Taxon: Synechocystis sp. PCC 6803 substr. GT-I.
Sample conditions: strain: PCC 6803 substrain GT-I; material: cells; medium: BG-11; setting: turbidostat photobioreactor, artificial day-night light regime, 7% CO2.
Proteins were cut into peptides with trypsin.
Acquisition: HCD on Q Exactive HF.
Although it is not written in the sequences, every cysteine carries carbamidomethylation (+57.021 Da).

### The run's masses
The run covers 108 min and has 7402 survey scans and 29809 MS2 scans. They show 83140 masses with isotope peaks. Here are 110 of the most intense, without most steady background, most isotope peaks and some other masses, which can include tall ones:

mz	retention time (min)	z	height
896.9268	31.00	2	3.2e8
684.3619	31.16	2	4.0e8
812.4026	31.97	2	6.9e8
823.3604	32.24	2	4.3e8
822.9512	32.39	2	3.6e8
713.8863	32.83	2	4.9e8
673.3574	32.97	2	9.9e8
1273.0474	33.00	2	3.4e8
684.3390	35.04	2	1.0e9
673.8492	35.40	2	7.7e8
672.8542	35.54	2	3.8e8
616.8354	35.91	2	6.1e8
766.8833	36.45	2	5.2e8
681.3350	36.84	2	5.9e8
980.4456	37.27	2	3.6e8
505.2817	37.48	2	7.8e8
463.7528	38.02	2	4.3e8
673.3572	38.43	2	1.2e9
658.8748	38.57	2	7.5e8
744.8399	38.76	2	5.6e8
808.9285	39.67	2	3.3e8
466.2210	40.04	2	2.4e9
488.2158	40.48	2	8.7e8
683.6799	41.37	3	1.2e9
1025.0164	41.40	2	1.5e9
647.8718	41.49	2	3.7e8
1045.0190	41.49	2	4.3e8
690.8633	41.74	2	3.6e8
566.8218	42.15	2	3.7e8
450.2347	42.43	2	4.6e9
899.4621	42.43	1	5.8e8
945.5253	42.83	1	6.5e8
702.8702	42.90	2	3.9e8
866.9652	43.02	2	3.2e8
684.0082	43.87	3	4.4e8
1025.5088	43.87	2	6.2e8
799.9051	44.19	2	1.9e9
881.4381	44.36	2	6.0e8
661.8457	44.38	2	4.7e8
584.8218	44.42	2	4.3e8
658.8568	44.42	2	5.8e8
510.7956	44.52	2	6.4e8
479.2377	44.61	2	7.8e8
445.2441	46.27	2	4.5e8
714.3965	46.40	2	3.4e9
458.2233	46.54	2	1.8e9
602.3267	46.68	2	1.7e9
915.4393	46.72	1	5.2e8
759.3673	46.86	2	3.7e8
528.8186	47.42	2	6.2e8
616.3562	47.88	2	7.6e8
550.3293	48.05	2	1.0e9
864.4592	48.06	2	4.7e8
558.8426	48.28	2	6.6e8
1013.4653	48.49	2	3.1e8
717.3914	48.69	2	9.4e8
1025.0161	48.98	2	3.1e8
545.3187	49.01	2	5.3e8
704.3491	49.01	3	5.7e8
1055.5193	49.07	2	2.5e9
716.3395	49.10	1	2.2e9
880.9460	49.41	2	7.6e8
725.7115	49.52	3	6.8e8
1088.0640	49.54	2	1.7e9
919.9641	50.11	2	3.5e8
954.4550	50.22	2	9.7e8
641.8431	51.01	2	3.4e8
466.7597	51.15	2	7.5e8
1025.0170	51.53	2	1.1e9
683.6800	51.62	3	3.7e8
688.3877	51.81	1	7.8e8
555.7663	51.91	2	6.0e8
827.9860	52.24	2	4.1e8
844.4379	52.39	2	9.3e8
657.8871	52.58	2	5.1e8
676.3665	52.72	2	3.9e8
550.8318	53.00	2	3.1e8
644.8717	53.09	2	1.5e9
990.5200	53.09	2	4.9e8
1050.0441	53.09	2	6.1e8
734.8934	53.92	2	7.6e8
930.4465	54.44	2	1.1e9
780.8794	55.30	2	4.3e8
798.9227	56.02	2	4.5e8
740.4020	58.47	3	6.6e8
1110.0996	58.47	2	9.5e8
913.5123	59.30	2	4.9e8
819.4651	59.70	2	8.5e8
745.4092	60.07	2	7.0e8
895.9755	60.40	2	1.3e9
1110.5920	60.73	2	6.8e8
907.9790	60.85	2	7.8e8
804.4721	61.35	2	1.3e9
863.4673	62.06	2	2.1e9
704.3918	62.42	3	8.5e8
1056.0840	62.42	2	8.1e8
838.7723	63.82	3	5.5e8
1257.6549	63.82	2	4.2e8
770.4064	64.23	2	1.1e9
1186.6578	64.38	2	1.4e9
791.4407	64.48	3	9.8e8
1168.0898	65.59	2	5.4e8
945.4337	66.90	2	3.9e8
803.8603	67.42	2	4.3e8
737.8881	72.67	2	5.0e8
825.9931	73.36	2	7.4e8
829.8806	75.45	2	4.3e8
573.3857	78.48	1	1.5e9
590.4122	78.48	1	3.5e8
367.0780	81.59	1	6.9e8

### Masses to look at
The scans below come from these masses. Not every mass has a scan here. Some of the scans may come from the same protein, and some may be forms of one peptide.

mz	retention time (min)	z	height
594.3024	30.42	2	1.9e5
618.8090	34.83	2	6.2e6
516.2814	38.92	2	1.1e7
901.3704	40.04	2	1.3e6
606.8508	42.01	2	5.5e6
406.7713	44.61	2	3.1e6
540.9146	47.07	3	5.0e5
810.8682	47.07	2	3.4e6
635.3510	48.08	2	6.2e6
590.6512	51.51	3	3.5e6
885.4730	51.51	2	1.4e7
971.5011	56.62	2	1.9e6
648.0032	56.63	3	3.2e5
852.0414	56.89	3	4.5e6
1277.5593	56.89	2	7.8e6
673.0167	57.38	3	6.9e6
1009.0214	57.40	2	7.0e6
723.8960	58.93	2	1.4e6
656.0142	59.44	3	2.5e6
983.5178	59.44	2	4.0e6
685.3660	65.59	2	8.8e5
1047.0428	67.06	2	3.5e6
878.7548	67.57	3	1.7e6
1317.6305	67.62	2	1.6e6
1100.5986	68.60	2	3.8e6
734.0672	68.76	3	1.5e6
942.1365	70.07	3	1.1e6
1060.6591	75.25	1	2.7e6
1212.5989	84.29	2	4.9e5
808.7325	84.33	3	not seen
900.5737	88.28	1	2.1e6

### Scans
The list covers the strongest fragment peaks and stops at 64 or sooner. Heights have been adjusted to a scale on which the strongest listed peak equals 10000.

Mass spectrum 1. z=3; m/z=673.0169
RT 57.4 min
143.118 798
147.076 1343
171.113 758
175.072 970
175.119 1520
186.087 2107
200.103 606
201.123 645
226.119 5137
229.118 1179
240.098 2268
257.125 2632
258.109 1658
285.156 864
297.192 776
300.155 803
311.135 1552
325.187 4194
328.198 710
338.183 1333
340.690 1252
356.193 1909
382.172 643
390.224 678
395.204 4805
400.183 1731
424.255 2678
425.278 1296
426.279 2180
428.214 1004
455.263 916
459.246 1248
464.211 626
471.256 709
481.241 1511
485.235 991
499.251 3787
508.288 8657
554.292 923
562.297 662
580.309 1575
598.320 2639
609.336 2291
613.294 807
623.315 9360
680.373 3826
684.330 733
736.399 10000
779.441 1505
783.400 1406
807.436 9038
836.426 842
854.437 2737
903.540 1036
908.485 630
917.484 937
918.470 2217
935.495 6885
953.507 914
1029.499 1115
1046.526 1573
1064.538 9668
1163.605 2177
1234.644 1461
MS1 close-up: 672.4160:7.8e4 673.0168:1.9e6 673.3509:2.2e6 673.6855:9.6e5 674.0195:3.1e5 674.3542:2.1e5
Leading candidate: SSPQVVGQAVEQALDLGYR
Assignment confidence: 0.99
Annotated peaks: 143.118: internal-AV-28; 147.076: a2; 171.113: internal-AV; 175.072: b2; 175.119: y1; 186.087: internal-GQ; 200.103: internal-QA; 201.123: internal-VE-28; 226.119: internal-PQ; 229.118: internal-VE; 240.098: internal-EQ-18; 257.125: internal-GQA; 258.109: internal-EQ; 285.156: internal-VGQ; 300.155: internal-AVE; 325.187: internal-PQV; 338.183: y2; 356.193: internal-VGQA; 382.172: b4-18; 395.204: y3; 400.183: b4; 424.255: internal-PQVV; 428.214: internal-QAVE; 459.246: y8-18^2; 471.256: a5; 481.241: b5-18; 499.251: b5; 508.288: y4; 580.309: b6-18; 598.320: b6; 609.336: internal-PQVVGQ; 623.315: y5; 736.399: y6; 783.400: b8; 807.436: y7; 836.426: b9-18; 854.437: b9; 917.484: y8-18; 918.470: y8-17; 935.495: y8; 953.507: b10; 1046.526: y9-18; 1064.538: y9; 1163.605: y10; 1234.644: y11

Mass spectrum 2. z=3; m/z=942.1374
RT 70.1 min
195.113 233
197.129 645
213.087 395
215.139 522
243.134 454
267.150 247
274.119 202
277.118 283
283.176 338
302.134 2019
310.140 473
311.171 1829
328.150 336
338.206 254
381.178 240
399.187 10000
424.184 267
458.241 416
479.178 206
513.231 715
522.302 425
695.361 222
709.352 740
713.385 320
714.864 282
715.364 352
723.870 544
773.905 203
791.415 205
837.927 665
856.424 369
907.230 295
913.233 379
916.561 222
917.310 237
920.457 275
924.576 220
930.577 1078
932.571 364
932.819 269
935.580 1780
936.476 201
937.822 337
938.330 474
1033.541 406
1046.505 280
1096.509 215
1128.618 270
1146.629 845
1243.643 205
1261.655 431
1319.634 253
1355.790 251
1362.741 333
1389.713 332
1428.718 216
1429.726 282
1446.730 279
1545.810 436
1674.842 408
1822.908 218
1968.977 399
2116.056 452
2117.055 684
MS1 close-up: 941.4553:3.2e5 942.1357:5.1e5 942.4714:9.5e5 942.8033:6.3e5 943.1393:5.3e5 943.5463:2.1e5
Leading candidate: EILANNQHLIDQGVEFFFPVNPPDA
Assignment confidence: 0.99
Annotated peaks: 195.113: internal-PP; 197.129: internal-PV; 213.087: internal-PD; 215.139: a2; 243.134: b2; 277.118: internal-EF; 302.134: y3; 310.140: internal-PPD; 311.171: internal-PVN; 338.206: b3-18; 381.178: y4-18; 399.187: y4; 424.184: internal-EFF; 458.241: internal-FPVN; 513.231: y5; 695.361: b12^2; 709.352: y7; 714.864: b13-18^2; 715.364: b13-17^2; 723.870: b13^2; 837.927: b15^2; 856.424: y8; 920.457: b8; 1033.541: b9; 1128.618: b10-18; 1146.629: b10; 1243.643: b11-18; 1261.655: b11; 1389.713: b12; 1428.718: b13-18; 1429.726: b13-18+i; 1446.730: b13; 1545.810: b14; 1674.842: b15; 1968.977: b17; 2116.056: b18; 2117.055: b18+i

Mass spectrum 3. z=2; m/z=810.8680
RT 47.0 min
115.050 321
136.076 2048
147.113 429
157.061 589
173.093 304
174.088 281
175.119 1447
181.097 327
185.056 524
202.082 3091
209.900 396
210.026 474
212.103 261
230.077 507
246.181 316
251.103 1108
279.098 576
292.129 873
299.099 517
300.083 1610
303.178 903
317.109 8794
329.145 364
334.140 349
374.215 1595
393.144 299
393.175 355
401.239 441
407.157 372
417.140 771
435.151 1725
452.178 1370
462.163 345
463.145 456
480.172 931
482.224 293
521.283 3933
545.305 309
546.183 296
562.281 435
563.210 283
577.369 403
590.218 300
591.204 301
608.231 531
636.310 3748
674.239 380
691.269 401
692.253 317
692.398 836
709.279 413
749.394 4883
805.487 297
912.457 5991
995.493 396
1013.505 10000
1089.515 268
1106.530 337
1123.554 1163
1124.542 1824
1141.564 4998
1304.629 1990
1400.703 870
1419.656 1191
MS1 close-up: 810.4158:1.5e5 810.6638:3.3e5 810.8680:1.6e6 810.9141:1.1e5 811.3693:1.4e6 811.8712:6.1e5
Leading candidate: SNDYQTYLDFAQR
Assignment confidence: 0.99
Annotated peaks: 136.076: imm(Y); 174.088: a2; 175.119: y1; 185.056: b2-17; 202.082: b2; 230.077: internal-ND; 251.103: internal-DY-28; 279.098: internal-DY; 292.129: internal-YQ; 299.099: b3-18; 300.083: b3-17; 303.178: y2; 317.109: b3; 334.140: internal-DFA; 374.215: y3; 393.144: internal-NDY; 393.175: internal-YQT; 407.157: internal-DYQ; 452.178: a4; 462.163: b4-18; 463.145: b4-17; 480.172: b4; 521.283: y4; 562.281: y9-18^2; 590.218: b5-18; 591.204: b5-17; 608.231: b5; 636.310: y5; 691.269: b6-18; 692.253: b6-17; 709.279: b6; 749.394: y6; 912.457: y7; 995.493: y8-18; 1013.505: y8; 1123.554: y9-18; 1124.542: y9-17; 1141.564: y9; 1304.629: y10; 1419.656: y11

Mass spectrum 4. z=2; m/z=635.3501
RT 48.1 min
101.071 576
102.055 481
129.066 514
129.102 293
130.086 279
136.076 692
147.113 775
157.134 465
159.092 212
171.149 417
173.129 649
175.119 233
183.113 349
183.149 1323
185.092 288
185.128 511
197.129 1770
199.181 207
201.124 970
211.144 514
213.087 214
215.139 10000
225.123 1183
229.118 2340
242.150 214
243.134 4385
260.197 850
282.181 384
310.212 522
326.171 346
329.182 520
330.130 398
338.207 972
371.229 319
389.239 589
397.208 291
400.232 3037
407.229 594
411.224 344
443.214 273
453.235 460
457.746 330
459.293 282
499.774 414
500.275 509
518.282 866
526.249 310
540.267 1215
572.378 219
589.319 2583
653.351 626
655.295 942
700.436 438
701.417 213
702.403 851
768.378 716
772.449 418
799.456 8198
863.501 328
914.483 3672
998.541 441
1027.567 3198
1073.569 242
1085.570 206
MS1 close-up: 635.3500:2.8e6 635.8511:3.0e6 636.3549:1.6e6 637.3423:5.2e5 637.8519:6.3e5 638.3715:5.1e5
Leading candidate: EIIDPIAEEIK
Assignment confidence: 0.99
Annotated peaks: 102.055: a1; 129.102: y1-18; 130.086: y1-17; 147.113: y1; 157.134: internal-IA-28; 183.149: internal-PI-28; 185.092: internal-DP-28; 185.128: internal-IA; 201.124: internal-ID-28; 211.144: internal-PI; 213.087: internal-DP; 215.139: a2; 225.123: b2-18; 229.118: internal-ID; 243.134: b2; 260.197: y2; 282.181: internal-PIA; 326.171: internal-IDP; 330.130: internal-AEE; 338.207: b3-18; 371.229: y3-18; 389.239: y3; 397.208: internal-DPIA; 400.232: y7^2; 411.224: internal-PIAE; 443.214: internal-IAEE; 453.235: b4-18; 457.746: y8^2; 500.275: y4-18; 518.282: y4; 540.267: internal-PIAEE; 589.319: y5; 653.351: internal-PIAEEI; 702.403: y6; 799.456: y7; 914.483: y8; 1027.567: y9

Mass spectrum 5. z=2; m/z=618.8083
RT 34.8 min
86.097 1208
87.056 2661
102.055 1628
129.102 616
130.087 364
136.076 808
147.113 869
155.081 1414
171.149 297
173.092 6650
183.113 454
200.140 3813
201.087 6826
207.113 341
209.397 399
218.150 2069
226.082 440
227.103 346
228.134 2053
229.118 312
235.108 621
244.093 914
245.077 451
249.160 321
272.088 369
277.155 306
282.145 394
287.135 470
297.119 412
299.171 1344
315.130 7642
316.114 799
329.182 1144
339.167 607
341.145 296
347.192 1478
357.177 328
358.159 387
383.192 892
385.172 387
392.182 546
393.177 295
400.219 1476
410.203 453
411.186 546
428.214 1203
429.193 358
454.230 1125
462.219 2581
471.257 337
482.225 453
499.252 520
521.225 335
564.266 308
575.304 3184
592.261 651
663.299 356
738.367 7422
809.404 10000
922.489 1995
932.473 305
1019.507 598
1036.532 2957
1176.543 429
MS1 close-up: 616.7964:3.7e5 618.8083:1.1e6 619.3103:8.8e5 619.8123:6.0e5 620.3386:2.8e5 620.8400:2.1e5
Leading candidate: AENLAYLDEAK
Assignment confidence: 0.99
Annotated peaks: 86.097: imm(L/I); 87.056: imm(N); 102.055: imm(E); 129.102: y1-18; 130.087: y1-17; 136.076: imm(Y); 147.113: y1; 173.092: a2; 200.140: y2-18; 201.087: b2; 207.113: internal-AY-28; 218.150: y2; 226.082: internal-EN-18; 228.134: internal-NL; 229.118: internal-LD; 235.108: internal-AY; 244.093: internal-EN; 245.077: internal-DE; 249.160: internal-YL-28; 277.155: internal-YL; 287.135: a3; 297.119: b3-18; 299.171: internal-NLA; 315.130: b3; 316.114: internal-DEA; 329.182: y3-18; 339.167: internal-ENL-18; 347.192: y3; 357.177: internal-ENL; 358.159: internal-LDE; 392.182: internal-YLD; 400.219: a4; 410.203: b4-18; 411.186: b4-17; 428.214: b4; 462.219: y4; 471.257: a5; 482.225: b5-17; 499.252: b5; 521.225: internal-YLDE; 575.304: y5; 738.367: y6; 809.404: y7; 922.489: y8; 1019.507: y9-17; 1036.532: y9

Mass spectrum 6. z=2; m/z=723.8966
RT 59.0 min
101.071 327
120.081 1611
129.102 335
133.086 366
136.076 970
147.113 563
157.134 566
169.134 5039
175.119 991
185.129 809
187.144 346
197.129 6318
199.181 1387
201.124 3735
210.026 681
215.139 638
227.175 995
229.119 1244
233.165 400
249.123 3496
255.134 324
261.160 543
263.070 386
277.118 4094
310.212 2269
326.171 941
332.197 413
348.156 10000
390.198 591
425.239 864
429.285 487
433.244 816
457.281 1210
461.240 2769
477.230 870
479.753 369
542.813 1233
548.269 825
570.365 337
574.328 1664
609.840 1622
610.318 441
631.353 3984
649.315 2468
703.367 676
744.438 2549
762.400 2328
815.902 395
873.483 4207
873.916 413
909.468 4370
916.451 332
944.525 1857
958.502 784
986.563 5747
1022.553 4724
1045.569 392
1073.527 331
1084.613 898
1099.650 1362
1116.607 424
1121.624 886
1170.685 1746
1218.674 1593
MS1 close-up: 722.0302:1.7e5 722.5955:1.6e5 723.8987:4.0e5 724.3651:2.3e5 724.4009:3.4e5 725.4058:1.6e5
Leading candidate: DIPVIFLTASNEK
Assignment confidence: 0.99
Annotated peaks: 120.081: imm(F); 129.102: y1-18; 147.113: y1; 201.124: a2; 229.119: b2; 310.212: internal-IPV; 326.171: b3; 390.198: y3; 425.239: b4; 433.244: internal-FLTA; 457.281: internal-PVIF; 477.230: y4; 548.269: y5; 570.365: internal-PVIFL; 609.840: y11^2; 649.315: y6; 762.400: y7; 909.468: y8; 1022.553: y9; 1121.624: y10; 1218.674: y11

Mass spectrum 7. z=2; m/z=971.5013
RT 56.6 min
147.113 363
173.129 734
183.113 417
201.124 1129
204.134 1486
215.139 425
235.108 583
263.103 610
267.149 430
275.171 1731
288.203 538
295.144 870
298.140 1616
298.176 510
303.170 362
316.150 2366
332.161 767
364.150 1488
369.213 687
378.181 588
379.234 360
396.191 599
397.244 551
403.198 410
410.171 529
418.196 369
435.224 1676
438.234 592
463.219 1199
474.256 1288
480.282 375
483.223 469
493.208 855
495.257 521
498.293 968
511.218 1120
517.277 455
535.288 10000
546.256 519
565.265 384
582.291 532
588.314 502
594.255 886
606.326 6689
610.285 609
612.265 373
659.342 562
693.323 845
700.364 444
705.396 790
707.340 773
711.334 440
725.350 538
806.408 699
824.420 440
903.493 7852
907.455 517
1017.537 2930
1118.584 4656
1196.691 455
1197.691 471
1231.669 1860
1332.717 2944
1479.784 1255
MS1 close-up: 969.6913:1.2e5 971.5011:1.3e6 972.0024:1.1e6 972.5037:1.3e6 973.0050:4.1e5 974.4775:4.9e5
Leading candidate: VTDFFTLTNPTVAPYAGK
Assignment confidence: 0.99
Annotated peaks: 147.113: y1; 173.129: a2; 183.113: b2-18; 201.124: b2; 204.134: y2; 215.139: internal-TL; 235.108: internal-YA; 263.103: internal-DF; 267.149: internal-FF-28; 275.171: y3; 295.144: internal-FF; 298.140: b3-18; 298.176: internal-PTV; 316.150: b3; 332.161: internal-APY; 364.150: internal-TDF; 369.213: internal-PTVA; 378.181: internal-FFT-18; 396.191: internal-FFT; 403.198: internal-APYA; 410.171: internal-DFF; 435.224: a4; 438.234: y4; 463.219: b4; 511.218: internal-TDFF; 535.288: y5; 582.291: a5; 606.326: y6; 610.285: b5; 693.323: b6-18; 705.396: y7; 711.334: b6; 806.408: b7-18; 824.420: b7; 903.493: y9; 907.455: b8-18; 1017.537: y10; 1118.584: y11; 1231.669: y12; 1332.717: y13; 1479.784: y14

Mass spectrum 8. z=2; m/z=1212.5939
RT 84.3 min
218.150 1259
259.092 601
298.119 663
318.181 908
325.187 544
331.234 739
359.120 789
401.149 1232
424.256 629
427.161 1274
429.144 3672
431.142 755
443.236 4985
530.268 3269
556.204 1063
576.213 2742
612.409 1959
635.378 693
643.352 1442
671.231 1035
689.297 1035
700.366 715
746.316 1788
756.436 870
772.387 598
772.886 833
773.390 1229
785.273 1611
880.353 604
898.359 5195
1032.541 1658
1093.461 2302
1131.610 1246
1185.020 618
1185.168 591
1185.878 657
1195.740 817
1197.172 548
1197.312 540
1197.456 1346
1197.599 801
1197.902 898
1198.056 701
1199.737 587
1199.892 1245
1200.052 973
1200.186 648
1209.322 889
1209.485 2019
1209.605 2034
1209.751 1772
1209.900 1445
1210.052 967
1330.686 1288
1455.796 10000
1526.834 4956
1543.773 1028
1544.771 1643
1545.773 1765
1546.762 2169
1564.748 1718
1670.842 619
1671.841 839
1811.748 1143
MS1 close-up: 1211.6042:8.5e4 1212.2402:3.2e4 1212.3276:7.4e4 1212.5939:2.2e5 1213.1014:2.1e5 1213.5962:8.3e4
Leading candidate: [Gln->pyro-Glu]-QWEEDNIAPQVVFEILSPGNR
Assignment confidence: 0.99
Annotated peaks: 259.092: internal-EE; 298.119: b2; 325.187: internal-PQV; 359.120: internal-EDN; 424.256: internal-PQVV; 427.161: b3; 443.236: y4; 530.268: y5; 556.204: b4; 643.352: y6; 671.231: b5; 700.366: internal-PQVVFE; 756.436: y7; 785.273: b6; 880.353: b7-18; 898.359: b7; 1032.541: y9; 1131.610: y10; 1455.796: y13; 1526.834: y14

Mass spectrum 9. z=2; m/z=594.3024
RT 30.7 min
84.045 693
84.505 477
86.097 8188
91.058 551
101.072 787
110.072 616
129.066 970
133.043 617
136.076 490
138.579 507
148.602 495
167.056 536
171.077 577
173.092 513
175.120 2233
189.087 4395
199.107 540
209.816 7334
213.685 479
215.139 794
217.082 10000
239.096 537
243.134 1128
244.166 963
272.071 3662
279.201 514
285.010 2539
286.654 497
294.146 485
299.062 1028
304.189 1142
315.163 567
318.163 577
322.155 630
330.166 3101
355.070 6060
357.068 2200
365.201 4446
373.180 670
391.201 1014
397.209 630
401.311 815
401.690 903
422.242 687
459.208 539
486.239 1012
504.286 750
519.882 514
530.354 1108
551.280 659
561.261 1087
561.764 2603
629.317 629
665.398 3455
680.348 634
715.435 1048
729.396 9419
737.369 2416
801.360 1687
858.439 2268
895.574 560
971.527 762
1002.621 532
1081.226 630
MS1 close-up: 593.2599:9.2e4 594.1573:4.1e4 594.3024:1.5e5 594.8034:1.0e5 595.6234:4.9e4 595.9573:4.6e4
Leading candidate: SELEPQIM[Oxidation]PK
Assignment confidence: 0.99
Annotated peaks: 84.045: imm(E-18); 86.097: imm(L/I); 101.072: imm(Q); 189.087: a2; 215.139: internal-EL-28; 217.082: b2; 243.134: internal-EL; 244.166: y2; 330.166: b3; 365.201: y6^2; 391.201: y3; 459.208: b4; 486.239: internal-PQIM[Oxidation]; 504.286: y4; 665.398: y6-64; 729.396: y6; 858.439: y7; 971.527: y8

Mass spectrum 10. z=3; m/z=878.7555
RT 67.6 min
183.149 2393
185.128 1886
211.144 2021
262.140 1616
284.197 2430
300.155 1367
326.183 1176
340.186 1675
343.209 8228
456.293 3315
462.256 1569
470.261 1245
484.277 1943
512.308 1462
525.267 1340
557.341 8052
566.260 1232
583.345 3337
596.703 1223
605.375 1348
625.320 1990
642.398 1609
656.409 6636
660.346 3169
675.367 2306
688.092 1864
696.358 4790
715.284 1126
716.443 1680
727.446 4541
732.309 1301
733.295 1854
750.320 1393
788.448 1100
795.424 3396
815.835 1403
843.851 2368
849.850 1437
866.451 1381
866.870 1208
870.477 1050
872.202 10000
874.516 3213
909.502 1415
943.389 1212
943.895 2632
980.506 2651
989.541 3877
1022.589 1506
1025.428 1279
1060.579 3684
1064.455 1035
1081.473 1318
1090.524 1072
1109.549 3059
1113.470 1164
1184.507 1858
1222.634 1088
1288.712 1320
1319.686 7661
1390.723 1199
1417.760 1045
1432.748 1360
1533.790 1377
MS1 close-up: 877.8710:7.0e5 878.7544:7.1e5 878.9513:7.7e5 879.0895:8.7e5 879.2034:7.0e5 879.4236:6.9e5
Leading candidate: FNSGTGWPSFYAPLENAVAYTVDK
Assignment confidence: 0.99
Annotated peaks: 262.140: y2; 340.186: internal-PLE; 462.256: y4; 525.267: internal-PLENA; 566.260: internal-PSFYA; 625.320: y5; 660.346: y12^2; 696.358: y6; 732.309: b7-18; 733.295: b7-17; 750.320: b7; 795.424: y7; 980.506: y9; 1064.455: b10-17; 1081.473: b10; 1109.549: y10; 1222.634: y11; 1319.686: y12; 1390.723: y13

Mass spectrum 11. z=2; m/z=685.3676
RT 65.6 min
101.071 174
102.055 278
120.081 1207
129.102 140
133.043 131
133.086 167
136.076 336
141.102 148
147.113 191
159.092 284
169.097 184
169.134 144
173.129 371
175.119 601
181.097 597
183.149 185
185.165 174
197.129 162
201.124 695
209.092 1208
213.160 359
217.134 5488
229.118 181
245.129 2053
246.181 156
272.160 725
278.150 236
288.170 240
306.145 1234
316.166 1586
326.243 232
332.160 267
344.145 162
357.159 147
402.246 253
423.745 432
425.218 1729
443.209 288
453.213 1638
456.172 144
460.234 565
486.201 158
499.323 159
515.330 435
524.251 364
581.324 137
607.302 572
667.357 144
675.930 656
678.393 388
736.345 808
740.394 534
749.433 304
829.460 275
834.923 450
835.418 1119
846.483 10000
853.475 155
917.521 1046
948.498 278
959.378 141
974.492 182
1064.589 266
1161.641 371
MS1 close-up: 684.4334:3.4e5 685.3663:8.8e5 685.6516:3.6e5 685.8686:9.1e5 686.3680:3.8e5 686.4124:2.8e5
Leading candidate: [Gln->pyro-Glu]-QPPFAPAYLNLR
Assignment confidence: 0.99
Annotated peaks: 101.071: imm(Q); 120.081: imm(F); 136.076: imm(Y); 141.102: internal-AP-28; 169.097: internal-AP; 175.119: y1; 181.097: a2; 209.092: b2; 217.134: internal-PF-28; 245.129: internal-PF; 278.150: a3; 306.145: b3; 316.166: internal-PFA; 332.160: internal-PAY; 402.246: y3; 423.745: y7^2; 425.218: a4; 453.213: b4; 515.330: y4; 524.251: b5; 581.324: y10^2; 678.393: y5; 749.433: y6; 829.460: y7-17; 846.483: y7; 917.521: y8; 1064.589: y9; 1161.641: y10

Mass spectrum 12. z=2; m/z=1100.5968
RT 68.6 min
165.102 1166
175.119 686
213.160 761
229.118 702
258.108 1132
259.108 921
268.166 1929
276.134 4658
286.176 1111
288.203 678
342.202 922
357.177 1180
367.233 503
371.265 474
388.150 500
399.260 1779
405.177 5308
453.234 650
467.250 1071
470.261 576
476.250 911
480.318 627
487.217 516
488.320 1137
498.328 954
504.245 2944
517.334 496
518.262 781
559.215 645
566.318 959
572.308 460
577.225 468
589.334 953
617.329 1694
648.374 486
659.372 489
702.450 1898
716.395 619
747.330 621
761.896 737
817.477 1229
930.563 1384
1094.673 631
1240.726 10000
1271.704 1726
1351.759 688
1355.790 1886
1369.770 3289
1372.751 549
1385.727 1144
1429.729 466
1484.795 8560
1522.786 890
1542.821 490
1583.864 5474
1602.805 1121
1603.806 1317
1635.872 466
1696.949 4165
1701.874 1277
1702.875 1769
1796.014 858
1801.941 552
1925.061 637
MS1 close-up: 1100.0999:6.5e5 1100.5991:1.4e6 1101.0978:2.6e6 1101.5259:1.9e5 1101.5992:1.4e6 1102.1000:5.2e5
Leading candidate: FQEVLVDEPNVLDTISILR
Assignment confidence: 0.99
Annotated peaks: 175.119: y1; 213.160: internal-VL; 229.118: internal-EV; 258.108: internal-QE; 259.108: b2-17; 276.134: b2; 288.203: y2; 342.202: internal-EVL; 357.177: internal-QEV; 388.150: b3-17; 405.177: b3; 470.261: internal-QEVL; 476.250: a4; 487.217: b4-17; 488.320: y4; 504.245: b4; 589.334: a5; 617.329: b5; 702.450: y6; 716.395: b6; 817.477: y7; 930.563: y8; 1240.726: y11; 1351.759: y12-18; 1369.770: y12; 1484.795: y13; 1583.864: y14; 1696.949: y15; 1796.014: y16; 1925.061: y17

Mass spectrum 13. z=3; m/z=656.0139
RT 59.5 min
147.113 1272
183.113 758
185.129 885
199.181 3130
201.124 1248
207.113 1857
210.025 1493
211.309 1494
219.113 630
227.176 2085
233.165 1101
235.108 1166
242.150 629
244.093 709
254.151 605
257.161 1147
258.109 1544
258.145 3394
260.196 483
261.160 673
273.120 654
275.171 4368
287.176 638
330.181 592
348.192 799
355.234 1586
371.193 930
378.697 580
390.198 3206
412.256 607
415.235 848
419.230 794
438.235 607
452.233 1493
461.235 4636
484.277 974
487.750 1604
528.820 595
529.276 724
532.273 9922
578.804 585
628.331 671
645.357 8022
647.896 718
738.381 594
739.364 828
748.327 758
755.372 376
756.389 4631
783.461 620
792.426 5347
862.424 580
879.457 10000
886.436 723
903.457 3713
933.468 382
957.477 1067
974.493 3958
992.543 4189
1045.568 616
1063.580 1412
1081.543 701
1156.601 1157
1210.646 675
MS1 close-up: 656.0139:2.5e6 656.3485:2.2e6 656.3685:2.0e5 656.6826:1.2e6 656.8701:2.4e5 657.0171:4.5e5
Leading candidate: LLQESGQFALSFLAADQK
Assignment confidence: 0.99
Annotated peaks: 147.113: y1; 183.113: internal-LS-18; 185.129: internal-AL; 199.181: a2; 201.124: internal-LS; 207.113: internal-SF-28; 219.113: internal-FA; 227.176: b2; 233.165: internal-FL-28; 235.108: internal-SF; 242.150: internal-LQ; 244.093: internal-DQ; 257.161: y2-18; 258.109: internal-QE; 258.145: y2-17; 261.160: internal-FL; 273.120: internal-SGQ; 275.171: y2; 330.181: internal-LSF-18; 348.192: internal-LSF; 355.234: b3; 371.193: internal-LQE; 390.198: y3; 419.230: internal-FALS; 461.235: y4; 484.277: b4; 532.273: y5; 628.331: b6; 645.357: y6; 738.381: b7-18; 739.364: b7-17; 756.389: b7; 792.426: y7; 862.424: y8-17; 879.457: y8; 886.436: b8-17; 903.457: b8; 957.477: b9-17; 974.493: b9; 992.543: y9; 1045.568: y10-18; 1063.580: y10; 1156.601: b11-18; 1210.646: y11

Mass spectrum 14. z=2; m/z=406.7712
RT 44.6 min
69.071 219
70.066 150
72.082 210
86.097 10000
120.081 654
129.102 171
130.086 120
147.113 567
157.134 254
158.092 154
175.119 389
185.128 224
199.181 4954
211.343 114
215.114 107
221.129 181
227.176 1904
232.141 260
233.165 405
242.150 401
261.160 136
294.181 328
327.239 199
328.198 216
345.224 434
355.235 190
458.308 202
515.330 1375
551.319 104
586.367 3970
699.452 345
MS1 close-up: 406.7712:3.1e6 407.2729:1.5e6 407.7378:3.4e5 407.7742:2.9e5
Leading candidate: ILAGLLGR
Assignment confidence: 0.99
Annotated peaks: 86.097: imm(L/I); 157.134: internal-LA-28; 158.092: y1-17; 175.119: y1; 185.128: internal-LA; 199.181: a2; 215.114: y2-17; 227.176: b2; 232.141: y2; 242.150: internal-LAG; 327.239: a4; 328.198: y3-17; 345.224: y3; 355.235: b4; 458.308: y4; 515.330: y5; 586.367: y6; 699.452: y7

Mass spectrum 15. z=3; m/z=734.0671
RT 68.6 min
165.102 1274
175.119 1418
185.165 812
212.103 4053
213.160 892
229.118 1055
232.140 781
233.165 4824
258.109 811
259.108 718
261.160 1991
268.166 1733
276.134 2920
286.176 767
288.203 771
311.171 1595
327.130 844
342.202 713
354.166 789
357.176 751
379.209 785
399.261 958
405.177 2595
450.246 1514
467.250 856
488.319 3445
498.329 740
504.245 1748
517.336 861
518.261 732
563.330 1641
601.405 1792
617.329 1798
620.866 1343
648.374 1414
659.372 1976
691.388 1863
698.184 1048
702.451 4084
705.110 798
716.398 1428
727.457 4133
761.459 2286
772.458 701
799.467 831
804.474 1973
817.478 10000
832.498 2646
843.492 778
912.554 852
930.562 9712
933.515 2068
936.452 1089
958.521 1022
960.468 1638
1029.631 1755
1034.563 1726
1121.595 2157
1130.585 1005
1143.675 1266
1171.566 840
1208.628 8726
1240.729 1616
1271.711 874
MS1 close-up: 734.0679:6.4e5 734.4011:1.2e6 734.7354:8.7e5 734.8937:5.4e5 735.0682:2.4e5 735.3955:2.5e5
The same neutral mass as scan 12, at another charge and at about the same time. The peaks in common include scan 12's b6, y1, y2, y4, y6, y7, y8 and y11.
Leading candidate: FQEVLVDEPNVLDTISILR
Assignment confidence: 0.99
Annotated peaks: 175.119: y1; 185.165: internal-VL-28; 212.103: internal-PN; 213.160: internal-VL; 229.118: internal-EV; 258.109: internal-QE; 259.108: b2-17; 276.134: b2; 288.203: y2; 311.171: internal-PNV; 342.202: internal-EVL; 357.176: internal-QEV; 405.177: b3; 488.319: y4; 504.245: b4; 563.330: y10-18^2; 601.405: y5; 617.329: b5; 620.866: y11^2; 702.451: y6; 716.398: b6; 799.467: y7-18; 817.478: y7; 912.554: y8-18; 930.562: y8; 960.468: b8; 1029.631: y9; 1143.675: y10; 1171.566: b10; 1240.729: y11
Likely also present: FLSSTELQIAFGR, 2+, precursor 734.89. Ions: 232.140: y2; 261.160: b2; 379.209: y3; 450.246: y4; 691.388: y6; 804.474: y7; 933.515: y8; 1034.563: y9; 1121.595: y10; 1208.628: y11

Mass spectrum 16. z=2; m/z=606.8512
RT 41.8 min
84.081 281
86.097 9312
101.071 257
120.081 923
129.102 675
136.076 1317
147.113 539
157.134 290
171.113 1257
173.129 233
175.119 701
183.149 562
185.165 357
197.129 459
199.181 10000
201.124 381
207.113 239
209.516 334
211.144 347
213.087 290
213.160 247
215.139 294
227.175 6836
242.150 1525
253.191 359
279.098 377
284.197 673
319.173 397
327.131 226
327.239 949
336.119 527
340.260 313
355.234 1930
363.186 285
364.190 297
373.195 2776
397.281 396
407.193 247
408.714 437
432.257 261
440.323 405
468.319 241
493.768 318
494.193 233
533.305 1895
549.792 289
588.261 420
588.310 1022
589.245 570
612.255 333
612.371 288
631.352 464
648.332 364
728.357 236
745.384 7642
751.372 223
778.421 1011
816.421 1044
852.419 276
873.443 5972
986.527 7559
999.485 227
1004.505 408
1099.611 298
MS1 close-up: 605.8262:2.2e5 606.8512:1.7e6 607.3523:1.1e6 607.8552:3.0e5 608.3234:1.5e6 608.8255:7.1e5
Leading candidate: LLIQEDQVVR
Assignment confidence: 0.99
Annotated peaks: 86.097: imm(L/I); 101.071: imm(Q); 175.119: y1; 199.181: a2; 227.175: b2; 242.150: internal-IQ; 340.260: b3; 355.234: internal-LIQ; 364.190: y6-18^2; 373.195: y6^2; 440.323: a4; 468.319: b4; 493.768: y8^2; 728.357: y6-17; 745.384: y6; 873.443: y7; 986.527: y8; 1099.611: y9

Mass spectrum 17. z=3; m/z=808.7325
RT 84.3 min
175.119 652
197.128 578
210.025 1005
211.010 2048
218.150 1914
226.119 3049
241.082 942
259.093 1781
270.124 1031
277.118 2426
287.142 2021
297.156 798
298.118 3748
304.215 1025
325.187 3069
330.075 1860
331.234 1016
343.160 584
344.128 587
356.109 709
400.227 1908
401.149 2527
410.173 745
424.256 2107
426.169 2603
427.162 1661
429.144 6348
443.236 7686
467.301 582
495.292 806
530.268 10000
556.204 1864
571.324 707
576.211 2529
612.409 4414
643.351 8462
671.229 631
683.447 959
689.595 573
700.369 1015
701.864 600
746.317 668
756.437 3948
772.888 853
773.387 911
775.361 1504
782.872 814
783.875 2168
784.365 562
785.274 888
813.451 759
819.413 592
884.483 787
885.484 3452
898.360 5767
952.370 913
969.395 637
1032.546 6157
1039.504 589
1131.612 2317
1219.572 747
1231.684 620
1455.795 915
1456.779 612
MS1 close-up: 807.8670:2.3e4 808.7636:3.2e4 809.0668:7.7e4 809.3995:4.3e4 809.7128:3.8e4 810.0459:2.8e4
The same neutral mass as scan 8, in a different charge state and at about the same time. Recurring here: scan 8's b7, y4, y5, y6, y7, y9, y10 and y13.
Leading candidate: [Gln->pyro-Glu]-QWEEDNIAPQVVFEILSPGNR
Assignment confidence: 0.99
Annotated peaks: 175.119: y1; 226.119: internal-PQ; 241.082: internal-EE-18; 259.093: internal-EE; 270.124: a2; 277.118: internal-FE; 297.156: internal-APQ; 298.118: b2; 325.187: internal-PQV; 343.160: internal-DNI; 424.256: internal-PQVV; 427.162: b3; 443.236: y4; 530.268: y5; 556.204: b4; 571.324: internal-PQVVF; 643.351: y6; 671.229: b5; 700.369: internal-PQVVFE; 756.437: y7; 785.274: b6; 885.484: y8; 898.360: b7; 952.370: b8-17; 969.395: b8; 1032.546: y9; 1131.612: y10; 1455.795: y13

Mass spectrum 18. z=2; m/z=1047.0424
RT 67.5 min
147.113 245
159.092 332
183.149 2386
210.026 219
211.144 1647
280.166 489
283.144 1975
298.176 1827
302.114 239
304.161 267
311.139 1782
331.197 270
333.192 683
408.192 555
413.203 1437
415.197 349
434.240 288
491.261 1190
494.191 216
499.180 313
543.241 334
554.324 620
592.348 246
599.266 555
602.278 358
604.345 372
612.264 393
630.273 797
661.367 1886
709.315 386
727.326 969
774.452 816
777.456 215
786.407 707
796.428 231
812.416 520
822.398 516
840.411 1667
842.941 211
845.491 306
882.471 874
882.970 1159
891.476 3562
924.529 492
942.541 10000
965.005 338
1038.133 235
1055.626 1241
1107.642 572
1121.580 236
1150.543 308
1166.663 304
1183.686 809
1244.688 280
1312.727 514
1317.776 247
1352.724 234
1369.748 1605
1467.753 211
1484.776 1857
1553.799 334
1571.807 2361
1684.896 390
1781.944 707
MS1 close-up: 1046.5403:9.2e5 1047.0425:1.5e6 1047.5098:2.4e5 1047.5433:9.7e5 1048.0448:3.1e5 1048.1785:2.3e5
Leading candidate: YFPLSN[Deamidated]GEQIPALGLGTWK isolated at M+1
Assignment confidence: 0.90
Annotated peaks: 147.113: y1; 159.092: imm(W); 183.149: internal-PL-28; 211.144: internal-PL; 280.166: internal-PLS-18; 283.144: a2; 298.176: internal-PLS; 311.139: b2; 333.192: y2; 408.192: b3; 413.203: internal-PLSN[Deamidated]; 434.240: y3; 491.261: y4; 592.348: y11^2; 599.266: internal-PLSN[Deamidated]GE; 604.345: y5; 661.367: y6; 774.452: y7; 786.407: y15^2; 845.491: y8; 882.471: y17-18^2; 882.970: y17-17^2; 891.476: y17^2; 924.529: y9-18; 942.541: y9; 965.005: y18^2; 1055.626: y10; 1150.543: b10; 1166.663: y11-17; 1183.686: y11; 1312.727: y12; 1352.724: y13-17; 1369.748: y13; 1467.753: y14-17; 1484.776: y14; 1553.799: y15-18; 1571.807: y15; 1684.896: y16; 1781.944: y17

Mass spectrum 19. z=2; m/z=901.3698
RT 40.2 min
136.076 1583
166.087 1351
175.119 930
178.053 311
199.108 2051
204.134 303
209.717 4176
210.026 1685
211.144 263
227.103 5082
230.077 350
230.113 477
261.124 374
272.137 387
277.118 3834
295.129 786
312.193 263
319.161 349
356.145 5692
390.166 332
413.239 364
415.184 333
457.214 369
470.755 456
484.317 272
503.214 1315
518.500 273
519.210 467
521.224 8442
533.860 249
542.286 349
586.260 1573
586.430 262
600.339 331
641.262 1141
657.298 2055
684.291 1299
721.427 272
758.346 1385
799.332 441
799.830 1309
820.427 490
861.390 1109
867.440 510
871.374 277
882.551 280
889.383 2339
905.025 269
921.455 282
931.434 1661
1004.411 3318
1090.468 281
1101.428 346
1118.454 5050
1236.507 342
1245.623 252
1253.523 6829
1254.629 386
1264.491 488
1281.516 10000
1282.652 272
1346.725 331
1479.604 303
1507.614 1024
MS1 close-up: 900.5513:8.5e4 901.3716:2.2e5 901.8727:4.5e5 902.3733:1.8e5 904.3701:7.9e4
Leading candidate: RDNAEATMN[Deamidated]NYPEEF
Assignment confidence: 0.98
Annotated peaks: 136.076: imm(Y); 166.087: y1; 199.108: internal-PE-28; 227.103: internal-PE; 230.077: internal-DN; 261.124: internal-YP; 272.137: b2; 277.118: y2-18; 295.129: y2; 356.145: internal-PEE; 390.166: internal-YPE; 457.214: b4; 503.214: y4-18; 519.210: internal-YPEE; 521.224: y4; 586.260: b5; 641.262: b11^2; 657.298: b6; 684.291: y5; 758.346: b7; 861.390: a8; 871.374: b8-18; 889.383: b8; 1004.411: b9; 1101.428: b10-17; 1118.454: b10; 1253.523: a11; 1264.491: b11-17; 1281.516: b11; 1507.614: b13

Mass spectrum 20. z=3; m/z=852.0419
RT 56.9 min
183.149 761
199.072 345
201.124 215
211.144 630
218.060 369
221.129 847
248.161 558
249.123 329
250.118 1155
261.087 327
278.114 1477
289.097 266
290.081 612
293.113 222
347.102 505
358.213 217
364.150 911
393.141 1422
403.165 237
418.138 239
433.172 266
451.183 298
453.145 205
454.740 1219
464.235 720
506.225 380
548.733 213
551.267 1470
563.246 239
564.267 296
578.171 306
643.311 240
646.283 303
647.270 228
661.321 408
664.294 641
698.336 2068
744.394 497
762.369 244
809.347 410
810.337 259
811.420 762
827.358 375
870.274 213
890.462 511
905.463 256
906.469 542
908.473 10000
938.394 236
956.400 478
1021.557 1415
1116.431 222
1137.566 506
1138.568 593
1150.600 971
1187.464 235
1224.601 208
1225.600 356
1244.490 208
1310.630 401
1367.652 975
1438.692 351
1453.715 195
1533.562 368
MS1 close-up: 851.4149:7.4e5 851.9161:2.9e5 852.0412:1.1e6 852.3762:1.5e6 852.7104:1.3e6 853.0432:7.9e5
Leading candidate: NYDLGTYECAGCELPLFSSETK
Assignment confidence: 0.99
Annotated peaks: 183.149: internal-LP-28; 211.144: internal-LP; 218.060: internal-GC; 248.161: y2; 250.118: a2; 261.087: b2-17; 278.114: b2; 289.097: internal-CAG; 290.081: internal-EC; 293.113: internal-YE; 347.102: internal-GCE; 358.213: internal-PLF; 393.141: b3; 403.165: internal-CEL; 418.138: internal-ECAG; 451.183: internal-GTYE; 453.145: internal-YEC; 454.740: y8^2; 464.235: y4; 506.225: b4; 551.267: y5; 563.246: b5; 646.283: b6-18; 647.270: b6-17; 661.321: internal-PLFSSE; 664.294: b6; 698.336: y6; 809.347: b7-18; 810.337: b7-17; 811.420: y7; 827.358: b7; 890.462: y8-18; 908.473: y8; 938.394: b8-18; 956.400: b8; 1021.557: y9; 1116.431: b9; 1150.600: y10; 1187.464: b10; 1244.490: b11; 1310.630: y11; 1367.652: y12; 1438.692: y13; 1533.562: b13

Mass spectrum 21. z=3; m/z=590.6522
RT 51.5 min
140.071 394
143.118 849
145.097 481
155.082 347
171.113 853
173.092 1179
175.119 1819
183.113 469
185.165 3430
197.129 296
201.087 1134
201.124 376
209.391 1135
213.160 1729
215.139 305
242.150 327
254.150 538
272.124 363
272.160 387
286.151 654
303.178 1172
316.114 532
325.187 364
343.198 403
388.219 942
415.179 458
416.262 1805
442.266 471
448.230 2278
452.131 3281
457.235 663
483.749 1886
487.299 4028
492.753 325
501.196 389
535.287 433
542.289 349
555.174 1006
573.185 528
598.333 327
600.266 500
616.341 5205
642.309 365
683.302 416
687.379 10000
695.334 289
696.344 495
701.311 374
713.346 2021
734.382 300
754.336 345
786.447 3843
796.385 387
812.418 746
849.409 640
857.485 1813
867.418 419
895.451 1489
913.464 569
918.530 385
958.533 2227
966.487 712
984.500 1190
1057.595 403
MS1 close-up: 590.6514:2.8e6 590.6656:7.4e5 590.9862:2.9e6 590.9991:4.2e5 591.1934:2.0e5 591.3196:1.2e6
Leading candidate: VIGQDEAVTAVAEAIQR
Assignment confidence: 0.99
Annotated peaks: 143.118: internal-IG-28; 145.097: internal-TA-28; 155.082: internal-TA-18; 171.113: internal-IG; 173.092: internal-TA; 175.119: y1; 183.113: internal-VT-18; 185.165: a2; 201.087: internal-EA; 201.124: internal-VT; 213.160: b2; 242.150: internal-IQ; 254.150: internal-AVT-18; 272.124: internal-AEA; 272.160: internal-AVT; 286.151: y2-17; 303.178: y2; 316.114: internal-DEA; 415.179: internal-DEAV; 416.262: y3; 487.299: y4; 598.333: y5-18; 616.341: y5; 642.309: b6; 687.379: y6; 695.334: b7-18; 713.346: b7; 786.447: y7; 812.418: b8; 857.485: y8; 895.451: b9-18; 913.464: b9; 958.533: y9; 966.487: b10-18; 984.500: b10; 1057.595: y10
Likely also present: ITQVIGPVIDAQFPSGK, 3+, precursor 590.66. Ions: 215.139: b2; 343.198: b3; 388.219: y4; 442.266: b4; 535.287: y5; 734.382: y7; 849.409: y8

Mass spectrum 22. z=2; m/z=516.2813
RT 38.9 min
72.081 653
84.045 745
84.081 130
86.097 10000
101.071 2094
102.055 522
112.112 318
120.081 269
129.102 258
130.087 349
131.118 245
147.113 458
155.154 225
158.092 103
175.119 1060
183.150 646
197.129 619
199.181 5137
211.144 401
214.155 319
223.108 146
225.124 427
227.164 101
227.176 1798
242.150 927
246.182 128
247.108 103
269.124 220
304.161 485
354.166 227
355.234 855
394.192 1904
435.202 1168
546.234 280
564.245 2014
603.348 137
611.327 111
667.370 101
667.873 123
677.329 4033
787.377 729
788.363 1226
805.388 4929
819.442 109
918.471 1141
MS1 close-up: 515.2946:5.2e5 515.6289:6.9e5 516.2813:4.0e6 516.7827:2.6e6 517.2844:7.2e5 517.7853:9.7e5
Leading candidate: ILQLEMER
Assignment confidence: 0.99
Annotated peaks: 84.045: imm(E-18); 86.097: imm(L/I); 101.071: imm(Q); 102.055: imm(E); 158.092: y1-17; 175.119: y1; 199.181: a2; 214.155: internal-LQ-28; 227.176: b2; 242.150: internal-LQ; 304.161: y2; 355.234: b3; 394.192: y6-18^2; 435.202: y3; 546.234: y4-18; 564.245: y4; 677.329: y5; 787.377: y6-18; 788.363: y6-17; 805.388: y6; 918.471: y7

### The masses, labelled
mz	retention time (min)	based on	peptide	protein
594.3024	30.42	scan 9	SELEPQIM[Oxidation]PK	peptide-methionine (R)-S-oxide reductase (P72779)
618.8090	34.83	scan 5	AENLAYLDEAK	Slr1763 protein (P73040)
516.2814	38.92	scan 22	ILQLEMER	clpB2
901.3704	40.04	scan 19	RDNAEATMN[Deamidated]NYPEEF	ssb
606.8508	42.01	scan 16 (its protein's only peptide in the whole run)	LLIQEDQVVR	sll0477 (rests on one peptide)
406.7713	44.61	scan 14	ILAGLLGR	hlyD
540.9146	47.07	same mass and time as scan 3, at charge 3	SNDYQTYLDFAQR	Slr1763 protein (P73040)
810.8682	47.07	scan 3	SNDYQTYLDFAQR	Slr1763 protein (P73040)
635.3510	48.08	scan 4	EIIDPIAEEIK	slr0427
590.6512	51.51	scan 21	VIGQDEAVTAVAEAIQR	clpB2
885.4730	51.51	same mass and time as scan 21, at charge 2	VIGQDEAVTAVAEAIQR	clpB2
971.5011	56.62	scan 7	VTDFFTLTNPTVAPYAGK	slr0427
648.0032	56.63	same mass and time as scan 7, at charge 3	VTDFFTLTNPTVAPYAGK	slr0427
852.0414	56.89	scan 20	NYDLGTYECAGCELPLFSSETK	peptide-methionine (R)-S-oxide reductase (P72779)
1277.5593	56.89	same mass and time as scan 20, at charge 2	NYDLGTYECAGCELPLFSSETK	peptide-methionine (R)-S-oxide reductase (P72779)
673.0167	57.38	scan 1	SSPQVVGQAVEQALDLGYR	slr0942
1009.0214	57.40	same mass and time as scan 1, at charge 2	SSPQVVGQAVEQALDLGYR	slr0942
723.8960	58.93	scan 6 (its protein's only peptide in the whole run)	DIPVIFLTASNEK	Circadian input-output histidine kinase CikA (P73828) (rests on one peptide)
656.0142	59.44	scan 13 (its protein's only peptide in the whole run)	LLQESGQFALSFLAADQK	Slr0001 protein (Q55660) (rests on one peptide)
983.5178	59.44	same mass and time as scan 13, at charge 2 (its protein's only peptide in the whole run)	LLQESGQFALSFLAADQK	Slr0001 protein (Q55660) (rests on one peptide)
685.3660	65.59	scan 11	[Gln->pyro-Glu]-QPPFAPAYLNLR	panB
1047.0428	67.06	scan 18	YFPLSN[Deamidated]GEQIPALGLGTWK isolated at M+1	slr0942
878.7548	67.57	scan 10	FNSGTGWPSFYAPLENAVAYTVDK	peptide-methionine (R)-S-oxide reductase (P72779)
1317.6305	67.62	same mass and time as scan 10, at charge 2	FNSGTGWPSFYAPLENAVAYTVDK	peptide-methionine (R)-S-oxide reductase (P72779)
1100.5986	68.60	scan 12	FQEVLVDEPNVLDTISILR	clpB2
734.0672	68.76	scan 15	FQEVLVDEPNVLDTISILR	clpB2
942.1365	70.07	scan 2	EILANNQHLIDQGVEFFFPVNPPDA	Slr1763 protein (P73040)
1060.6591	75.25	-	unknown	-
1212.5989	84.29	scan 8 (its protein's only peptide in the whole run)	[Gln->pyro-Glu]-QWEEDNIAPQVVFEILSPGNR	Sll1461 protein (P73439) (rests on one peptide)
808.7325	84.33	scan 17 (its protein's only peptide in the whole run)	[Gln->pyro-Glu]-QWEEDNIAPQVVFEILSPGNR	Sll1461 protein (P73439) (rests on one peptide)
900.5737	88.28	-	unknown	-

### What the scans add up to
- Scans 1 and 18: 2 peptides of Aldo/keto reductase slr0942 (slr0942, P74308). These scans cover residues 12-49 of its 327 residues.
- Scans 2, 3 and 5: 3 peptides of Slr1763 protein (slr1763, P73040). These scans cover residues 274-286, 292-302 and 376-400 of its 400 residues.
- Scans 4 and 7: 2 peptides of CinA-like protein (slr0427, Q55760). These scans cover residues 198-215 and 234-244 of its 416 residues.
- Scans 9, 10 and 20: 3 peptides of peptide-methionine (R)-S-oxide reductase (sll1680, P72779). These scans cover residues 35-44 and 86-131 of its 176 residues.
- Scans 12, 15, 21 and 22: 3 peptides of Chaperone protein ClpB 2 (clpB2, P74361). These scans cover residues 335-353, 421-428 and 576-592 of its 872 residues.